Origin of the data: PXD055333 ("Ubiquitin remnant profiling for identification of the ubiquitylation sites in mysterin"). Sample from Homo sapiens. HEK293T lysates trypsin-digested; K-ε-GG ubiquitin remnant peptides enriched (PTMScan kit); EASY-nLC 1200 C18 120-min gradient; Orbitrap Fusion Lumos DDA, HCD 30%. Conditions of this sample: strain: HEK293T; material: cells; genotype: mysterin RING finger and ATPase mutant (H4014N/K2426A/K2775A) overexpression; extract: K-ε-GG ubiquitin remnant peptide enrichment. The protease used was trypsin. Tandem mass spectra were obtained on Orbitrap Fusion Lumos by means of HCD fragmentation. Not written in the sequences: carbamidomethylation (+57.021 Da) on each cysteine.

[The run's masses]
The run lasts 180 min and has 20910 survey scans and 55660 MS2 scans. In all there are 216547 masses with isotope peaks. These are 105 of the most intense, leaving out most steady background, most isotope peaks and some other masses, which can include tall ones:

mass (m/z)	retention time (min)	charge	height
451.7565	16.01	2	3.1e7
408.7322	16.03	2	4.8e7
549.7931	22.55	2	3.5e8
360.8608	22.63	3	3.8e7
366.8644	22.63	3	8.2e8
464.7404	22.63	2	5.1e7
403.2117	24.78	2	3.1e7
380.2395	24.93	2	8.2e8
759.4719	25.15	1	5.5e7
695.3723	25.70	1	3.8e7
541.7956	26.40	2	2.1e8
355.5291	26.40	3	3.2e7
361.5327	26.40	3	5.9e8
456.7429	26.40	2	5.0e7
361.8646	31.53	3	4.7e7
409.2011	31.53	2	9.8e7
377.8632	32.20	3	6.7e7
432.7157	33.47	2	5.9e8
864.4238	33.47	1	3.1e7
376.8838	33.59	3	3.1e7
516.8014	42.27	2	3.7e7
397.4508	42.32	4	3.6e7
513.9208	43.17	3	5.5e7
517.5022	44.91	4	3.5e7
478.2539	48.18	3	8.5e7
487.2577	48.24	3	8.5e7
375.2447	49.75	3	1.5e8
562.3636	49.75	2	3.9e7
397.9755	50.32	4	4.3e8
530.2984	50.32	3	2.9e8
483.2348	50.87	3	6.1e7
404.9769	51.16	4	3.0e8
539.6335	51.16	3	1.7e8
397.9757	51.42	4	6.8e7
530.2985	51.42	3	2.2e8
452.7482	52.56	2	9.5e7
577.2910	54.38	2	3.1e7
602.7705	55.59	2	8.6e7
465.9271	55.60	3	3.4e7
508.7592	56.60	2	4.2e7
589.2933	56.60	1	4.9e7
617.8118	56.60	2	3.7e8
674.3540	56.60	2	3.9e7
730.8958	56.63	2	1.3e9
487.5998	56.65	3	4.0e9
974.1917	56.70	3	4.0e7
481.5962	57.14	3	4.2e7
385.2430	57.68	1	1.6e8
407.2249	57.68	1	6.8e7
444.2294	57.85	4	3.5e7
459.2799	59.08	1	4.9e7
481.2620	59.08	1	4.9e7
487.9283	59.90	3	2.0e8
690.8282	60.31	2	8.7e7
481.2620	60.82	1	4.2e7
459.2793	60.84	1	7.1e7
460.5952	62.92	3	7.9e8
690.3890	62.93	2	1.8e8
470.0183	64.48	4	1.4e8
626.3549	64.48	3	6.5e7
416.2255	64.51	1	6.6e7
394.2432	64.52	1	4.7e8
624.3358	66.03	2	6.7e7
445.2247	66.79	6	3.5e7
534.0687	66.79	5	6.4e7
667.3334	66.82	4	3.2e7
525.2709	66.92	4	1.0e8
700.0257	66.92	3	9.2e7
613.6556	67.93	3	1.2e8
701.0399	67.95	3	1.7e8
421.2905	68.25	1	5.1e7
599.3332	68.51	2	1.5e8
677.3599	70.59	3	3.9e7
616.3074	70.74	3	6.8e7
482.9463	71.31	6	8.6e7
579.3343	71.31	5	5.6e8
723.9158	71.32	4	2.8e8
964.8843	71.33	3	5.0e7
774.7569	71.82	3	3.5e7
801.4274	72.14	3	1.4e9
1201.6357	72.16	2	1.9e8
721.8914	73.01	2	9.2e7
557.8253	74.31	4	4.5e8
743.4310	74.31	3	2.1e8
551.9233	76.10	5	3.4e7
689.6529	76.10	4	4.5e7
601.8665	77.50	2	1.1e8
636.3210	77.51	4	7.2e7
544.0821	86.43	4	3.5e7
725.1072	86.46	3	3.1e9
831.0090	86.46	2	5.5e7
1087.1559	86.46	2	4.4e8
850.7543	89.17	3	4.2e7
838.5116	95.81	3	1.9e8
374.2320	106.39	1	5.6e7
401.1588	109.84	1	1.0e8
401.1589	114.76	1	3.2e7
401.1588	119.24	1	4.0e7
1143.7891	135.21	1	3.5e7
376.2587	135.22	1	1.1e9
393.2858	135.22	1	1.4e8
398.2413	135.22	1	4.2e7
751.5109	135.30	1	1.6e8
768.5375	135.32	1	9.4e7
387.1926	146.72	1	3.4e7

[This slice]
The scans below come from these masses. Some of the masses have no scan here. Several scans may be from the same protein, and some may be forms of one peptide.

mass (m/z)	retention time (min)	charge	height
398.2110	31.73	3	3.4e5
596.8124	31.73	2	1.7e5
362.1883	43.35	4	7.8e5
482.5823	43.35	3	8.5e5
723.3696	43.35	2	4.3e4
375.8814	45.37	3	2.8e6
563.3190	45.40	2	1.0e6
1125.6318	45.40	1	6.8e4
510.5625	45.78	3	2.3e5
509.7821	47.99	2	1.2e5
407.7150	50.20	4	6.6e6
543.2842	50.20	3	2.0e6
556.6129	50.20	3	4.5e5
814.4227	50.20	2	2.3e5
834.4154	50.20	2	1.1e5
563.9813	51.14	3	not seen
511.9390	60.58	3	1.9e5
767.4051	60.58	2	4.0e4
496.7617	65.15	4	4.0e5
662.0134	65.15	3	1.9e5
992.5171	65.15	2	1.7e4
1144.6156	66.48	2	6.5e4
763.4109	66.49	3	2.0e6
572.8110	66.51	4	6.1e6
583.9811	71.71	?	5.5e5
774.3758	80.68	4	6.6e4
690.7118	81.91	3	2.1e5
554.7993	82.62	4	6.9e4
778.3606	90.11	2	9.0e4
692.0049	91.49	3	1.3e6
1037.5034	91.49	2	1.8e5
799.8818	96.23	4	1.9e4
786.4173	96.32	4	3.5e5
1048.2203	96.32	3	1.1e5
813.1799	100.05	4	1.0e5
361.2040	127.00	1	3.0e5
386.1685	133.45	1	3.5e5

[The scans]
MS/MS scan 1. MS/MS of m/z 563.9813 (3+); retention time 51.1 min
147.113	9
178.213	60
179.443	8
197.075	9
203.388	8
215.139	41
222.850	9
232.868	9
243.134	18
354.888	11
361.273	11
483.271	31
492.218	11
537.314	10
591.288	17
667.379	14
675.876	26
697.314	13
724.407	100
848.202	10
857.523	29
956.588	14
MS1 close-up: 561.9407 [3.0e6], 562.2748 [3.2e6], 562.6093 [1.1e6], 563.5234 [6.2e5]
Ranking:
  IEPADAHVLQK[GG]NLK	highly likely
Protein: N-alpha-acetyltransferase 50 (NAA50, Q9GZZ1)
Peak assignments:
724.407	y12^2
215.139	a2
483.271	y12^3
857.523	y6
675.876	y11^2
243.134	b2
591.288	internal PADAHV
956.588	y7
492.218	internal PADAH
147.113	y1

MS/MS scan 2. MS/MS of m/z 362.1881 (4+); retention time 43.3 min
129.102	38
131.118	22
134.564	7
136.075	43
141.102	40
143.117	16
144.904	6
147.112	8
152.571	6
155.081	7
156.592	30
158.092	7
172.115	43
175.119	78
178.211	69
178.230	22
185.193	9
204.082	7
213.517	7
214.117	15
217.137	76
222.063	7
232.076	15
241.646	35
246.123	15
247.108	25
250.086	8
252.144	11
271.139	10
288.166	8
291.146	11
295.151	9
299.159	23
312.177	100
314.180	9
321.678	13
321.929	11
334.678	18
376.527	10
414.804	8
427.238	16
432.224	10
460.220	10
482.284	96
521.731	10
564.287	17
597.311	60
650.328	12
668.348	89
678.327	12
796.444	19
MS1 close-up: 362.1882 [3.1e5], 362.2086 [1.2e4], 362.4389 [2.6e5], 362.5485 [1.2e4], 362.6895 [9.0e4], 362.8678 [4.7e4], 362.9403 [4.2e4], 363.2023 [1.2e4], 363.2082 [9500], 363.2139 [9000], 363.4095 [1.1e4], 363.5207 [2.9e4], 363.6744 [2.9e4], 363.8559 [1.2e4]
Ranking:
  MLQYK[GG]ADGIHR	almost certain
Protein: Intermembrane lipid transfer protein VPS13A (VPS13A, Q96RL7)
Peak assignments:
312.177	y2
482.284	y4
668.348	y6
175.119	y1
217.137	a2
597.311	y5
136.075	Imm-Y
241.646	y4^2
156.592	y2^2
299.159	y5^2
334.678	y6^2
295.151	y2-NH3
314.180	internal K[GG]A
158.092	y1-NH3

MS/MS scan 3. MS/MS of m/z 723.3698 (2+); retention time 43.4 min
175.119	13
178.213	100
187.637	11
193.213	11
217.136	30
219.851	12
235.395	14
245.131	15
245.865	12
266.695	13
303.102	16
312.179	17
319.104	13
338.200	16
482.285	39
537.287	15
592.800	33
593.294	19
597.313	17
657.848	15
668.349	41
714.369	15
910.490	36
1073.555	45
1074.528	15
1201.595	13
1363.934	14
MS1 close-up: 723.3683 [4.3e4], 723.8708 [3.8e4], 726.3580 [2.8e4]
Same neutral mass as scan 2, at another charge and at about the same time. Recurring here: that scan's y1, y2, y4, y5 and y6.
Ranking:
  MLQYK[GG]ADGIHR	almost certain
Protein: Intermembrane lipid transfer protein VPS13A (VPS13A, Q96RL7)
Peak assignments:
1073.555	y8
668.349	y6
482.285	y4
910.490	y7
592.800	y9-NH3^2
217.136	a2
312.179	y2
597.313	y5
537.287	y8^2
657.848	y10^2
245.131	b2
714.369	precursor-H2O^2
175.119	y1

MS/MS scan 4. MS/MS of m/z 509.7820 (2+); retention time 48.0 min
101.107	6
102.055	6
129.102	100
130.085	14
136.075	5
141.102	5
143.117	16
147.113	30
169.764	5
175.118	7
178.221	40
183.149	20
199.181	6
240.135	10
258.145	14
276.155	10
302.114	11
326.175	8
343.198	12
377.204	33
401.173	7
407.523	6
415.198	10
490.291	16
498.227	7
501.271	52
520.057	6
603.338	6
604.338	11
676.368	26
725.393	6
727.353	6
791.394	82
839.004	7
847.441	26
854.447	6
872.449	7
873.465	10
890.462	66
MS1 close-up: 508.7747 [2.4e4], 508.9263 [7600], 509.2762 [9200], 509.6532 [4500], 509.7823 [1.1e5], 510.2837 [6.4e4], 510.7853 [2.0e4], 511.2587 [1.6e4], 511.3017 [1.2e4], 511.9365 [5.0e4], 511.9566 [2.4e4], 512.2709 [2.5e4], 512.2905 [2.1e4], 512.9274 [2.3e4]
Ranking:
  KVDWLTEK	almost certain
Protein: Eukaryotic initiation factor 4A-I (EIF4A1, P60842) (or a close relative)
Peak assignments:
129.102	y1-H2O
791.394	y6
890.462	y7
501.271	precursor-NH3^2
377.204	y3
147.113	y1
676.368	y5
490.291	y4
258.145	y2-H2O
130.085	y1-NH3
343.198	b3
302.114	internal DW
276.155	y2
415.198	internal DWL
326.175	b3-NH3
872.449	b7
725.393	b6-H2O
101.107	a1
102.055	Imm-E
854.447	b7-H2O

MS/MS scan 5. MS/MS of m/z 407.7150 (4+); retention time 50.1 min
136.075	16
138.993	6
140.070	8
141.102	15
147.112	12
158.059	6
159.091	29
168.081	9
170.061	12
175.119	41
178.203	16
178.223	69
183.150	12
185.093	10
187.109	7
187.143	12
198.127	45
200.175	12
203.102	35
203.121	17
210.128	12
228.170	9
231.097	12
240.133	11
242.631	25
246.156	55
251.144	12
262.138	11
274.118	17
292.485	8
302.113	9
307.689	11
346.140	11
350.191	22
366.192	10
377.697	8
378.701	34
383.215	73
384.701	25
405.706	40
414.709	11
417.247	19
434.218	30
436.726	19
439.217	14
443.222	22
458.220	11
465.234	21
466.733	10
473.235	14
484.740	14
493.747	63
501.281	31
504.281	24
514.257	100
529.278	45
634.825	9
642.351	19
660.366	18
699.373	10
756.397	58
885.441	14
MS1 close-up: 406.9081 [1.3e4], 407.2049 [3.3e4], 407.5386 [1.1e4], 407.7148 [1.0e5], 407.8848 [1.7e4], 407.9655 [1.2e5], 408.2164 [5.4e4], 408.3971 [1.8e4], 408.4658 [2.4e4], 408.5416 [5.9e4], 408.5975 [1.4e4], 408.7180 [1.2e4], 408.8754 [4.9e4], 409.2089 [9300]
Ranking:
  KVDWLTEK[GG]MHAR	almost certain
Protein: Eukaryotic initiation factor 4A-I (EIF4A1, P60842) (or a close relative)
Peak assignments:
514.257	y4
383.215	y3
493.747	y7^2
756.397	y5
246.156	y2
529.278	b4
175.119	y1
203.102	internal TE-CO
378.701	y5^2
501.281	a4
434.218	y6-H2O^2
159.091	Imm-W
443.222	y6^2
436.726	b7^2
642.351	b5
274.118	internal DW-CO
484.740	y7-H2O^2
473.235	internal TEK[GG]
885.441	y6
200.175	a2
231.097	internal TE
366.192	y3-NH3
302.113	internal DW
228.170	b2
634.825	y9-NH3^2

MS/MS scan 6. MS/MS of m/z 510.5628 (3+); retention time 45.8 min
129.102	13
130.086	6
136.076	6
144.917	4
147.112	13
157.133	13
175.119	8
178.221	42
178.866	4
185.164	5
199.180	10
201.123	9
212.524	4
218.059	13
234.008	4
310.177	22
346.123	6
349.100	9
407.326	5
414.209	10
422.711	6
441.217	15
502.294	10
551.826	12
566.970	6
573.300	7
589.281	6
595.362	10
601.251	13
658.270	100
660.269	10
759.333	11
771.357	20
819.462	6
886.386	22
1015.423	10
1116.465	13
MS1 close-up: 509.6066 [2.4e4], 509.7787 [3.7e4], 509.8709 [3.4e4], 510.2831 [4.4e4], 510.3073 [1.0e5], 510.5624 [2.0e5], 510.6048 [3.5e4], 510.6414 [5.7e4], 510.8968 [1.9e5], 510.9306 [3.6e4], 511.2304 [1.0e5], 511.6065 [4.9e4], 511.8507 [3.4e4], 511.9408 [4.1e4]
Ranking:
  NGK[GG]TEDLGCMYK	almost certain
Protein: Cullin-3 (CUL3, Q13618)
Peak assignments:
658.270	y5
310.177	y2
886.386	y7
771.357	y6
441.217	y3
218.059	internal GC
1116.465	y9
129.102	y1-H2O
601.251	y4
147.112	y1
759.333	b6
414.209	b3
1015.423	y8
349.100	internal GCM
130.086	y1-NH3
136.076	Imm-Y
346.123	internal TED

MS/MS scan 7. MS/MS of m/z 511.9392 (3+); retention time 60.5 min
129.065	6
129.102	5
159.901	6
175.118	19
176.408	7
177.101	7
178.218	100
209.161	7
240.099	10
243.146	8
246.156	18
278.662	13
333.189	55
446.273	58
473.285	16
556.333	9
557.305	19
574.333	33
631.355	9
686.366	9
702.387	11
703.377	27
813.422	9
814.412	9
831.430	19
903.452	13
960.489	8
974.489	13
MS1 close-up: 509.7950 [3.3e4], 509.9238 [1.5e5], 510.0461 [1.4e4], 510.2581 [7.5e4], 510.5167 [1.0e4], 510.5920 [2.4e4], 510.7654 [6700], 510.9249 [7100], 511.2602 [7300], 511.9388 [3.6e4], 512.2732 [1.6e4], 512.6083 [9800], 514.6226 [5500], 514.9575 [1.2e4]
Ranking:
  FGIK[GG]AAEEQLSAR	almost certain
Protein: HAUS augmin-like complex subunit 1 (HAUS1, Q96CS2)
Peak assignments:
446.273	y4
333.189	y3
574.333	y5
703.377	y6
557.305	y5-NH3
175.118	y1
831.430	b7
246.156	y2
278.662	y5-H2O^2
974.489	y9
903.452	y8
702.387	b6
631.355	b5
813.422	b7-H2O
814.412	b7-NH3
960.489	b8
177.101	a2

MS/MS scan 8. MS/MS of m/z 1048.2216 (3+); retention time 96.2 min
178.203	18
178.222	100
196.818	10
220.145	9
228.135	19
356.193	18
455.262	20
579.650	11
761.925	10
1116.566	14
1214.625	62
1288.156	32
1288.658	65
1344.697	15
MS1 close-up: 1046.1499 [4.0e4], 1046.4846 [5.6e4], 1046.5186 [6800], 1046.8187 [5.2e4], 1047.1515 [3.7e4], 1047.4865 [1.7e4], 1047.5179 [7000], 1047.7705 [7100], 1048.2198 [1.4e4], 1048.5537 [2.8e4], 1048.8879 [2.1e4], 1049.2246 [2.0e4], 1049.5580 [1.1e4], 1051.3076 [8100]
Ranking:
  LNQVIFPVSYNDK[GG]FYKDVLEVGELAK	less likely
  LNQVIFPVSYNDKFYK[GG]DVLEVGELAK	less likely
  LNQVIFPVSYNDKFYKDVLEVGELAK[GG]	less likely
Same sequence; the site is what is uncertain.
Protein: N-alpha-acetyltransferase 50 (NAA50, Q9GZZ1), if the peptide is right
Peak assignments, taking the likeliest candidate:
1288.658	y21^2 13C
1214.625	y20^2
1288.156	y21^2
455.262	b4
228.135	b2
356.193	b3
1344.697	y22^2
1116.566	y18^2

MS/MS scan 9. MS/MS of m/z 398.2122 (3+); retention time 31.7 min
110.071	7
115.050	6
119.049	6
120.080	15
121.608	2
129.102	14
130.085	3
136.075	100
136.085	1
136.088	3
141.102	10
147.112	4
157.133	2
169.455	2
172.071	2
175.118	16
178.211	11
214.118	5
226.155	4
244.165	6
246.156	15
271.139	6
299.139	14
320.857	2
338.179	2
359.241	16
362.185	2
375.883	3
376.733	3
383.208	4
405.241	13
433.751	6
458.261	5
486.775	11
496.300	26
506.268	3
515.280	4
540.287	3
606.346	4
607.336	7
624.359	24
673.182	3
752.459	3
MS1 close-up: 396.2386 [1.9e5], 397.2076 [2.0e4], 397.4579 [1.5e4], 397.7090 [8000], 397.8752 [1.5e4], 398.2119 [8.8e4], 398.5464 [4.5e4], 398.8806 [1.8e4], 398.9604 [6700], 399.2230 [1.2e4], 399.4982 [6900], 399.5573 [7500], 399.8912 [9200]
Ranking:
  YYK[GG]QHLAR	almost certain
Protein: Cullin-3 (CUL3, Q13618)
Peak assignments:
136.075	Imm-Y
496.300	y4
624.359	y5
359.241	y3
175.118	y1
246.156	y2
299.139	a2
607.336	y5-NH3
110.071	Imm-H
433.751	y6^2
515.280	y7^2

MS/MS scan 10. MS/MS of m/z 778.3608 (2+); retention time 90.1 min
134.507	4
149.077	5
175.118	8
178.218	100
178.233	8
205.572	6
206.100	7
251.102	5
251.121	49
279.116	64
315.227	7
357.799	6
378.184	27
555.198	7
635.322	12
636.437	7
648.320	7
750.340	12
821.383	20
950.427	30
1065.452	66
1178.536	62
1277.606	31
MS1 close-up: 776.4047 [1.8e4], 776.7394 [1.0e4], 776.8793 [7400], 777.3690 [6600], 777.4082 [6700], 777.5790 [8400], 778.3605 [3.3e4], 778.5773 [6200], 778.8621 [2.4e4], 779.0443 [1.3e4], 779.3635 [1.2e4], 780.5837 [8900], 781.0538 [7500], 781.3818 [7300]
Ranking:
  MFVLDEADEMLSR	almost certain
Protein: Eukaryotic initiation factor 4A-I (EIF4A1, P60842) (or a close relative)
Peak assignments:
1065.452	y9
279.116	b2
1178.536	y10
251.121	a2
1277.606	y11
950.427	y8
378.184	b3
821.383	y7
635.322	y5
750.340	y6
175.118	y1

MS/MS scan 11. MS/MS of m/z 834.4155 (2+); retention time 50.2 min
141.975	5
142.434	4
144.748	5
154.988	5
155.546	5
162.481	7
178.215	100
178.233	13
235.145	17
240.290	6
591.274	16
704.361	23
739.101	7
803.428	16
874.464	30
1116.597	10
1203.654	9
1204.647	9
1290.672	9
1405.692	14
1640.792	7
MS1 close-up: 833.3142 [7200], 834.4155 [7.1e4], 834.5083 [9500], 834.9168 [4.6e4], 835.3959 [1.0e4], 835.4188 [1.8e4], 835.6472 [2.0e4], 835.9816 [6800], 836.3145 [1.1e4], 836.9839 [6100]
Ranking:
  YVDSSK[GG]AVIETADR	almost certain
Protein: Peptidyl-prolyl cis-trans isomerase D (PPID, Q08752)
Peak assignments:
874.464	y8
704.361	y6
235.145	a2
591.274	y5
803.428	y7
1405.692	y12
1116.597	y9
1204.647	y10 13C
1203.654	y10
1290.672	y11

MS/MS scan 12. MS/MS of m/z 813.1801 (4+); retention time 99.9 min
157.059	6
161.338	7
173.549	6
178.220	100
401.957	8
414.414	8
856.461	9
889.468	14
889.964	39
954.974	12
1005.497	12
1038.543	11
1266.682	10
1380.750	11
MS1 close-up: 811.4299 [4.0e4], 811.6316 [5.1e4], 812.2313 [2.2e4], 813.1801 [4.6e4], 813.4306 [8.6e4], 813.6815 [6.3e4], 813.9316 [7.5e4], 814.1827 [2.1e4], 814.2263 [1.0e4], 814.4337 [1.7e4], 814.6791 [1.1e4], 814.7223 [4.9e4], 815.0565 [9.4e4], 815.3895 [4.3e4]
Ranking:
  LNSNTQVVLLSATMPSDVLEVTK[GG]K[GG]FMR	less likely
Protein: Eukaryotic initiation factor 4A-I (EIF4A1, P60842), if the peptide is right
Peak assignments:
889.468	y13^2
1005.497	y15^2
954.974	y14^2
1038.543	y6
1266.682	y8
856.461	b8

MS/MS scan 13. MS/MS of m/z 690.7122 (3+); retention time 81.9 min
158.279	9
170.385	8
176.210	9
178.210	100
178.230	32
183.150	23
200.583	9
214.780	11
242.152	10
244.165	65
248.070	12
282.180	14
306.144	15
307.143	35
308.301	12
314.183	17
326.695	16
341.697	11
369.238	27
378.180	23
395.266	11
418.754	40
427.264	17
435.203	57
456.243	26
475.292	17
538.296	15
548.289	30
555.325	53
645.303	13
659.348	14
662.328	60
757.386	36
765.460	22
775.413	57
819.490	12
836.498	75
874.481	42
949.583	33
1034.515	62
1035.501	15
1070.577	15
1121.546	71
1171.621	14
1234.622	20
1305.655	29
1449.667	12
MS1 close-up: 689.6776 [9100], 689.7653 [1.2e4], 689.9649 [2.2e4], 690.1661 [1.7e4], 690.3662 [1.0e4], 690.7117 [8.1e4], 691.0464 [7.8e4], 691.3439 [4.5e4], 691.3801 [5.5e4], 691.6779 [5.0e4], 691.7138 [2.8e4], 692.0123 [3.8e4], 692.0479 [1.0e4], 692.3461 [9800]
Ranking:
  AK[GG]LQPIALSCVLNIGACK	almost certain
Protein: Peptidyl-prolyl cis-trans isomerase D (PPID, Q08752)
Peak assignments:
836.498	b7
1121.546	y10
1034.515	y9
662.328	y6
775.413	y7
435.203	y4
555.325	b4
874.481	y8
418.754	b7^2
307.143	y2
949.583	b8
548.289	y5
1305.655	y12
378.180	y3
765.460	b6
1234.622	y11
314.183	b2
427.264	b3
475.292	b8^2
326.695	b5^2
538.296	b4-NH3
282.180	internal PIA
645.303	y6-NH3
248.070	internal SC
395.266	internal PIAL
242.152	internal LQ

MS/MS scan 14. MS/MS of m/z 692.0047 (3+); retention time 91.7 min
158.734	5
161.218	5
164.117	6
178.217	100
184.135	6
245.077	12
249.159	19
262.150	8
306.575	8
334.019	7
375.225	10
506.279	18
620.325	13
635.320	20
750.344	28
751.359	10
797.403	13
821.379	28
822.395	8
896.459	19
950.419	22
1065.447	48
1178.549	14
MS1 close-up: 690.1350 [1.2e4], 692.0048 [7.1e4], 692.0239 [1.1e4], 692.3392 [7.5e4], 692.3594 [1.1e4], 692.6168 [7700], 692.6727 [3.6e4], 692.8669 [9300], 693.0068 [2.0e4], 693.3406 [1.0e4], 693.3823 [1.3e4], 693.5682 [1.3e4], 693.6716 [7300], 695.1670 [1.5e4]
Compared with scan 10, the neutral mass is about 518.29 Da heavier. Recurring here: scan 10's y5, y6, y7, y8, y9 and y10. Moved by the same mass: that scan's b2 to 797.403 (b5 here), b3 to 896.459 (b6 here).
Ranking:
  YIK[GG]MFVLDEADEMLSR	almost certain
Protein: Eukaryotic initiation factor 4A-I (EIF4A1, P60842)
Peak assignments:
1065.447	y9
750.344	y6
821.379	y7
950.419	y8
635.320	y5
249.159	a2
896.459	b6
506.279	y4
1178.549	y10
620.325	internal K[GG]MFV
797.403	b5
245.077	internal DE
262.150	y2

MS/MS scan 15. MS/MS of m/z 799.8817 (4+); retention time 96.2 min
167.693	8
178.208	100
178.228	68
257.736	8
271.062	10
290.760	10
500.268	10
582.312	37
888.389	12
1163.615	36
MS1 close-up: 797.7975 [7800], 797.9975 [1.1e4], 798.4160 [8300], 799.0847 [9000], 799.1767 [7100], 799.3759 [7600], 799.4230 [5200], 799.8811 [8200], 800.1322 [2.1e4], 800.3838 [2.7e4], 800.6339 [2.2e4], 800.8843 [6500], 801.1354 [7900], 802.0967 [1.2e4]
Ranking:
  MSNWQGAIDSCLEALELDPSNTK[GG]ALYR	about even
Protein: Peptidyl-prolyl cis-trans isomerase D (PPID, Q08752), if the peptide is right
Peak assignments:
582.312	y9^2
1163.615	y9
888.389	b8

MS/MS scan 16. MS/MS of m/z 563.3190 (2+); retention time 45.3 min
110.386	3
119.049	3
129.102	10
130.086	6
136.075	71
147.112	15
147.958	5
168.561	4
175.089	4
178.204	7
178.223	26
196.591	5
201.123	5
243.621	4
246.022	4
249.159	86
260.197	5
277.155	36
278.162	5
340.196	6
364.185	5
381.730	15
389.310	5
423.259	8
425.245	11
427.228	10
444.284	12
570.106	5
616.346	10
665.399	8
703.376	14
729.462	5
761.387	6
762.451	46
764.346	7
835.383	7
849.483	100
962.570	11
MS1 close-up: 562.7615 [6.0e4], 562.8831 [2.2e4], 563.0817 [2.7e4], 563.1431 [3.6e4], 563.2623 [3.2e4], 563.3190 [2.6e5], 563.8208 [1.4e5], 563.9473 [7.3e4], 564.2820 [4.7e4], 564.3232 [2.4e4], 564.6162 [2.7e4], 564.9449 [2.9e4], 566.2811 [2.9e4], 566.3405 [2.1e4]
Ranking:
  YLSPK[GG]YIK	almost certain
Protein: Eukaryotic initiation factor 4A-I (EIF4A1, P60842)
Peak assignments:
849.483	y6
249.159	a2
136.075	Imm-Y
762.451	y5
277.155	b2
381.730	y5^2
147.112	y1
703.376	b5
962.570	y7
425.245	y6^2
427.228	internal SPK[GG]
616.346	internal PK[GG]YI
129.102	y1-H2O
423.259	y3
665.399	y4
130.086	y1-NH3
340.196	internal PK[GG]
260.197	y2
201.123	internal LS
364.185	b3

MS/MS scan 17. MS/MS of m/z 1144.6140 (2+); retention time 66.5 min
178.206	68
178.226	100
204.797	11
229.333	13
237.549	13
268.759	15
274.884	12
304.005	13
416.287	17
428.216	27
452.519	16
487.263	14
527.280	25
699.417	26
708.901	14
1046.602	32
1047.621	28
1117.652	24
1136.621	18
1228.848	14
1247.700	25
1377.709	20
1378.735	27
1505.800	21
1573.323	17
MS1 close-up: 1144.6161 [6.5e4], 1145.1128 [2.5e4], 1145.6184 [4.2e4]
Ranking:
  AEVQK[GG]LQMEAPHIIVGTPGR	highly likely
Protein: Eukaryotic initiation factor 4A-I (EIF4A1, P60842)
Peak assignments:
1046.602	y10
428.216	b4
699.417	y7
1117.652	y11
1505.800	y14
487.263	y5

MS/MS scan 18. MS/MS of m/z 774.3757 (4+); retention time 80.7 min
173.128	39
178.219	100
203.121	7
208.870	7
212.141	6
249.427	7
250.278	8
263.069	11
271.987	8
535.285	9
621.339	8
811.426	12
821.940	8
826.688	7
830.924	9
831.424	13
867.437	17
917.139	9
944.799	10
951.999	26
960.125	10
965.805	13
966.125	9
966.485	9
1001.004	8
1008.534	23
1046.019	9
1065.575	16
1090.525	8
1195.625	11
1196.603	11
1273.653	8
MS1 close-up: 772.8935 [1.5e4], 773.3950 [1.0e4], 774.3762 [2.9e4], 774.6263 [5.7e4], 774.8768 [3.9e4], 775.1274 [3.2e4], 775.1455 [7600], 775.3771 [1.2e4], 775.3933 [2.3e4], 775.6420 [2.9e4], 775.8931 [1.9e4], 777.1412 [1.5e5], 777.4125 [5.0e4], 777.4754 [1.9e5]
Ranking:
  SLM[Oxidation]DSDDDALLK[GG]SQHINTLGQFWTTK	about even
Protein: Short-chain dehydrogenase/reductase 3 (DHRS3, O75911), if the peptide is right
Peak assignments:
173.128	a2
951.999	y15^2
1008.534	y16^2
867.437	y7
831.424	y14^2 13C
1195.625	y10
535.285	y4
830.924	y14^2

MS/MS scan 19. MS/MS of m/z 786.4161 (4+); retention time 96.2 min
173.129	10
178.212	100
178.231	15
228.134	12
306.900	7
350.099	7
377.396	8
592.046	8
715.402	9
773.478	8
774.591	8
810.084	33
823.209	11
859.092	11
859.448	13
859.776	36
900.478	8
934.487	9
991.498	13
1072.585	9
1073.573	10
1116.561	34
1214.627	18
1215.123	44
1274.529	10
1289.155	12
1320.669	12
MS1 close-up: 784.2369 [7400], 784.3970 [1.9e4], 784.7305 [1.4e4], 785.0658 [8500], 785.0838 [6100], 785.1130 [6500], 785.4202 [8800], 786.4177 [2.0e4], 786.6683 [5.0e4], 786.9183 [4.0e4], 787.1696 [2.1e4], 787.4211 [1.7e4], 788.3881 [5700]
Ranking:
  LNQVIFPVSYNDK[GG]FYKDVLEVGELAK	less likely
  LNQVIFPVSYNDKFYKDVLEVGELAK[GG]	less likely
  LNQVIFPVSYNDKFYK[GG]DVLEVGELAK	less likely
Same sequence; the site is what is uncertain.
Protein: N-alpha-acetyltransferase 50 (NAA50, Q9GZZ1)
Peak assignments, taking the likeliest candidate:
1215.123	y20^2 13C
1116.561	y18^2
810.084	y20^3
1214.627	y20^2
991.498	y16^2
228.134	b2
859.092	y21^3
715.402	b6
934.487	y15^2
1072.585	y10

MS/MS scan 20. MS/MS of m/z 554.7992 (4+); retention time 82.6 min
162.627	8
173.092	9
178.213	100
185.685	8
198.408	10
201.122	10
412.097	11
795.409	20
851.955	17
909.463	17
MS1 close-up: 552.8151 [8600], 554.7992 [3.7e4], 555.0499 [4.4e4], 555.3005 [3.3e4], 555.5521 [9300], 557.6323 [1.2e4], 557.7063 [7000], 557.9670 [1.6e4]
Ranking:
  TALLDISCVK[GG]HIIYVDNK	about even
  TALLDISCVKHIIYVDNK[GG]	less likely
Same sequence; the site is what is uncertain.
Protein: Long-chain-fatty-acid--CoA ligase 4 (ACSL4, O60488), if the peptide is right
Peak assignments, taking the likeliest candidate:
795.409	y12^2
909.463	y14^2
851.955	y13^2
173.092	b2

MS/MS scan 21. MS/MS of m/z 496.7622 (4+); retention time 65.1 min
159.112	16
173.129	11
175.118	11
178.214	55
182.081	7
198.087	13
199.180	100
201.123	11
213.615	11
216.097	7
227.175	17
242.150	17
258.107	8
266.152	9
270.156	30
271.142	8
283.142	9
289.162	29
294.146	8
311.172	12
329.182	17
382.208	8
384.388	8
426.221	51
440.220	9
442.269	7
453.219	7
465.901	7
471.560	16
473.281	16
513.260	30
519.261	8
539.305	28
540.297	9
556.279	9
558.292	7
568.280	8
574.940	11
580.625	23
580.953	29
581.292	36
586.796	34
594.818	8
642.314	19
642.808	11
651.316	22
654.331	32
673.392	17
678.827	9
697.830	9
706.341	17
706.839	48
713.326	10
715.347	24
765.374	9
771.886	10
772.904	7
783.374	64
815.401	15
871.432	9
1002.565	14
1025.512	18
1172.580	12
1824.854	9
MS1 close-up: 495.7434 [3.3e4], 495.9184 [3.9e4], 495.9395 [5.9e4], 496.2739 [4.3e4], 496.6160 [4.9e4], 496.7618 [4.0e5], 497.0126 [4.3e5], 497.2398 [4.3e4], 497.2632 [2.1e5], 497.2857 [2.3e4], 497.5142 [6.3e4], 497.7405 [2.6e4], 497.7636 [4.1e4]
Ranking:
  LIQSLQEFK[GG]EDIHNR	almost certain
Protein: Transcription elongation factor A protein-like 9 (TCEAL9, Q9UHQ7)
Peak assignments:
199.180	a2
783.374	y6
426.221	y3
586.796	y8^2
654.331	y5
513.260	y7^2
270.156	y4^2
289.162	y2
539.305	y4
715.347	y10^2
651.316	y9^2
642.314	y9-H2O^2
1025.512	y7
227.175	b2
706.341	y10-H2O^2
242.150	internal IQ
329.182	internal IQS
815.401	y12^2
198.087	internal QS-H2O
1172.580	y8
311.172	internal IQS-H2O
642.808	y9-NH3^2
173.129	internal SL-CO
201.123	internal SL
213.615	y3^2
175.118	y1
771.886	y11^2
440.220	y13^4
258.107	internal QE
216.097	internal QS
442.269	b4

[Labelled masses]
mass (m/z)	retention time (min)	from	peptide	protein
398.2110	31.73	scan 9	YYK[GG]QHLAR	CUL3
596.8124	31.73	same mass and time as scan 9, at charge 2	YYK[GG]QHLAR	CUL3
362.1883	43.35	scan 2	MLQYK[GG]ADGIHR	VPS13A
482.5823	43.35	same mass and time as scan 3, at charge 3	MLQYK[GG]ADGIHR	VPS13A
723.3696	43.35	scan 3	MLQYK[GG]ADGIHR	VPS13A
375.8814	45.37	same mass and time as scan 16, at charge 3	YLSPK[GG]YIK	EIF4A1
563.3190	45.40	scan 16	YLSPK[GG]YIK	EIF4A1
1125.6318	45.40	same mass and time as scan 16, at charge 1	YLSPK[GG]YIK	EIF4A1
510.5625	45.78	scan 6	NGK[GG]TEDLGCMYK	CUL3
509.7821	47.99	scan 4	KVDWLTEK	EIF4A1 (or a close relative)
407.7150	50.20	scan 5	KVDWLTEK[GG]MHAR	EIF4A1 (or a close relative)
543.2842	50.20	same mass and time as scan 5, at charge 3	KVDWLTEK[GG]MHAR	EIF4A1 (or a close relative)
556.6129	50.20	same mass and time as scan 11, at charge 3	YVDSSK[GG]AVIETADR	PPID
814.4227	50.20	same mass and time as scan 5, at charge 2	KVDWLTEK[GG]MHAR	EIF4A1 (or a close relative)
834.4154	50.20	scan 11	YVDSSK[GG]AVIETADR	PPID
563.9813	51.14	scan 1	IEPADAHVLQK[GG]NLK	NAA50
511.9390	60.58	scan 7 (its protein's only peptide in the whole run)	FGIK[GG]AAEEQLSAR	HAUS1 (rests on one peptide)
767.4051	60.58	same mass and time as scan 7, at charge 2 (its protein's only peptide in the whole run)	FGIK[GG]AAEEQLSAR	HAUS1 (rests on one peptide)
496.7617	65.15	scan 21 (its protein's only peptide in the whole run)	LIQSLQEFK[GG]EDIHNR	TCEAL9 (rests on one peptide)
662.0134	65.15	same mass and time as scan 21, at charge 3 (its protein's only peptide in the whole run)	LIQSLQEFK[GG]EDIHNR	TCEAL9 (rests on one peptide)
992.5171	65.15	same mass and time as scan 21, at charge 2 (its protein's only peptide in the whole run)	LIQSLQEFK[GG]EDIHNR	TCEAL9 (rests on one peptide)
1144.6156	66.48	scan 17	AEVQK[GG]LQMEAPHIIVGTPGR	EIF4A1
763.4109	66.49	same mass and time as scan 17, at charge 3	AEVQK[GG]LQMEAPHIIVGTPGR	EIF4A1
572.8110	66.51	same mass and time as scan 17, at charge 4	AEVQK[GG]LQMEAPHIIVGTPGR	EIF4A1
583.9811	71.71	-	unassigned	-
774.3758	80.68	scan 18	SLM[Oxidation]DSDDDALLK[GG]SQHINTLGQFWTTK (uncertain)	DHRS3, if the peptide is right
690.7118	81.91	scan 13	AK[GG]LQPIALSCVLNIGACK	PPID
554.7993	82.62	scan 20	TALLDISCVK[GG]HIIYVDNK (only a guess)	ACSL4, if the peptide is right
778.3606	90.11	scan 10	MFVLDEADEMLSR	EIF4A1 (or a close relative)
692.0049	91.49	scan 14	YIK[GG]MFVLDEADEMLSR	EIF4A1
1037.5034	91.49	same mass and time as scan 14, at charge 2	YIK[GG]MFVLDEADEMLSR	EIF4A1
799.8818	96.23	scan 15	MSNWQGAIDSCLEALELDPSNTK[GG]ALYR (uncertain)	PPID, if the peptide is right
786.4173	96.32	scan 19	LNQVIFPVSYNDK[GG]FYKDVLEVGELAK (site uncertain)	NAA50
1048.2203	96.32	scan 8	LNQVIFPVSYNDK[GG]FYKDVLEVGELAK (only a guess)	NAA50, if the peptide is right
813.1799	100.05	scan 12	LNSNTQVVLLSATMPSDVLEVTK[GG]K[GG]FMR (only a guess)	EIF4A1, if the peptide is right
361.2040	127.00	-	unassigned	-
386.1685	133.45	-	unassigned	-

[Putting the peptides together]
- Scans 1 and 19: 2 peptides of N-alpha-acetyltransferase 50 (NAA50, Q9GZZ1). These scans cover residues 22-47 and 142-155 of its 169 residues. Scan 8 may belong here too.
- Scans 4, 5, 10, 14, 16 and 17: 6 peptides of Eukaryotic initiation factor 4A-I (EIF4A1, P60842). These scans cover residues 142-161, 170-190 and 284-295 of its 406 residues. 3 of the peptides could also come from a close relative. Scan 12 may belong here too.
- Scans 6 and 9: 2 peptides of Cullin-3 (CUL3, Q13618). These scans cover residues 290-301 and 431-438 of its 768 residues.
- Scans 11 and 13: 2 peptides of Peptidyl-prolyl cis-trans isomerase D (PPID, Q08752). These scans cover residues 252-283 of its 370 residues. Scan 15 may belong here too.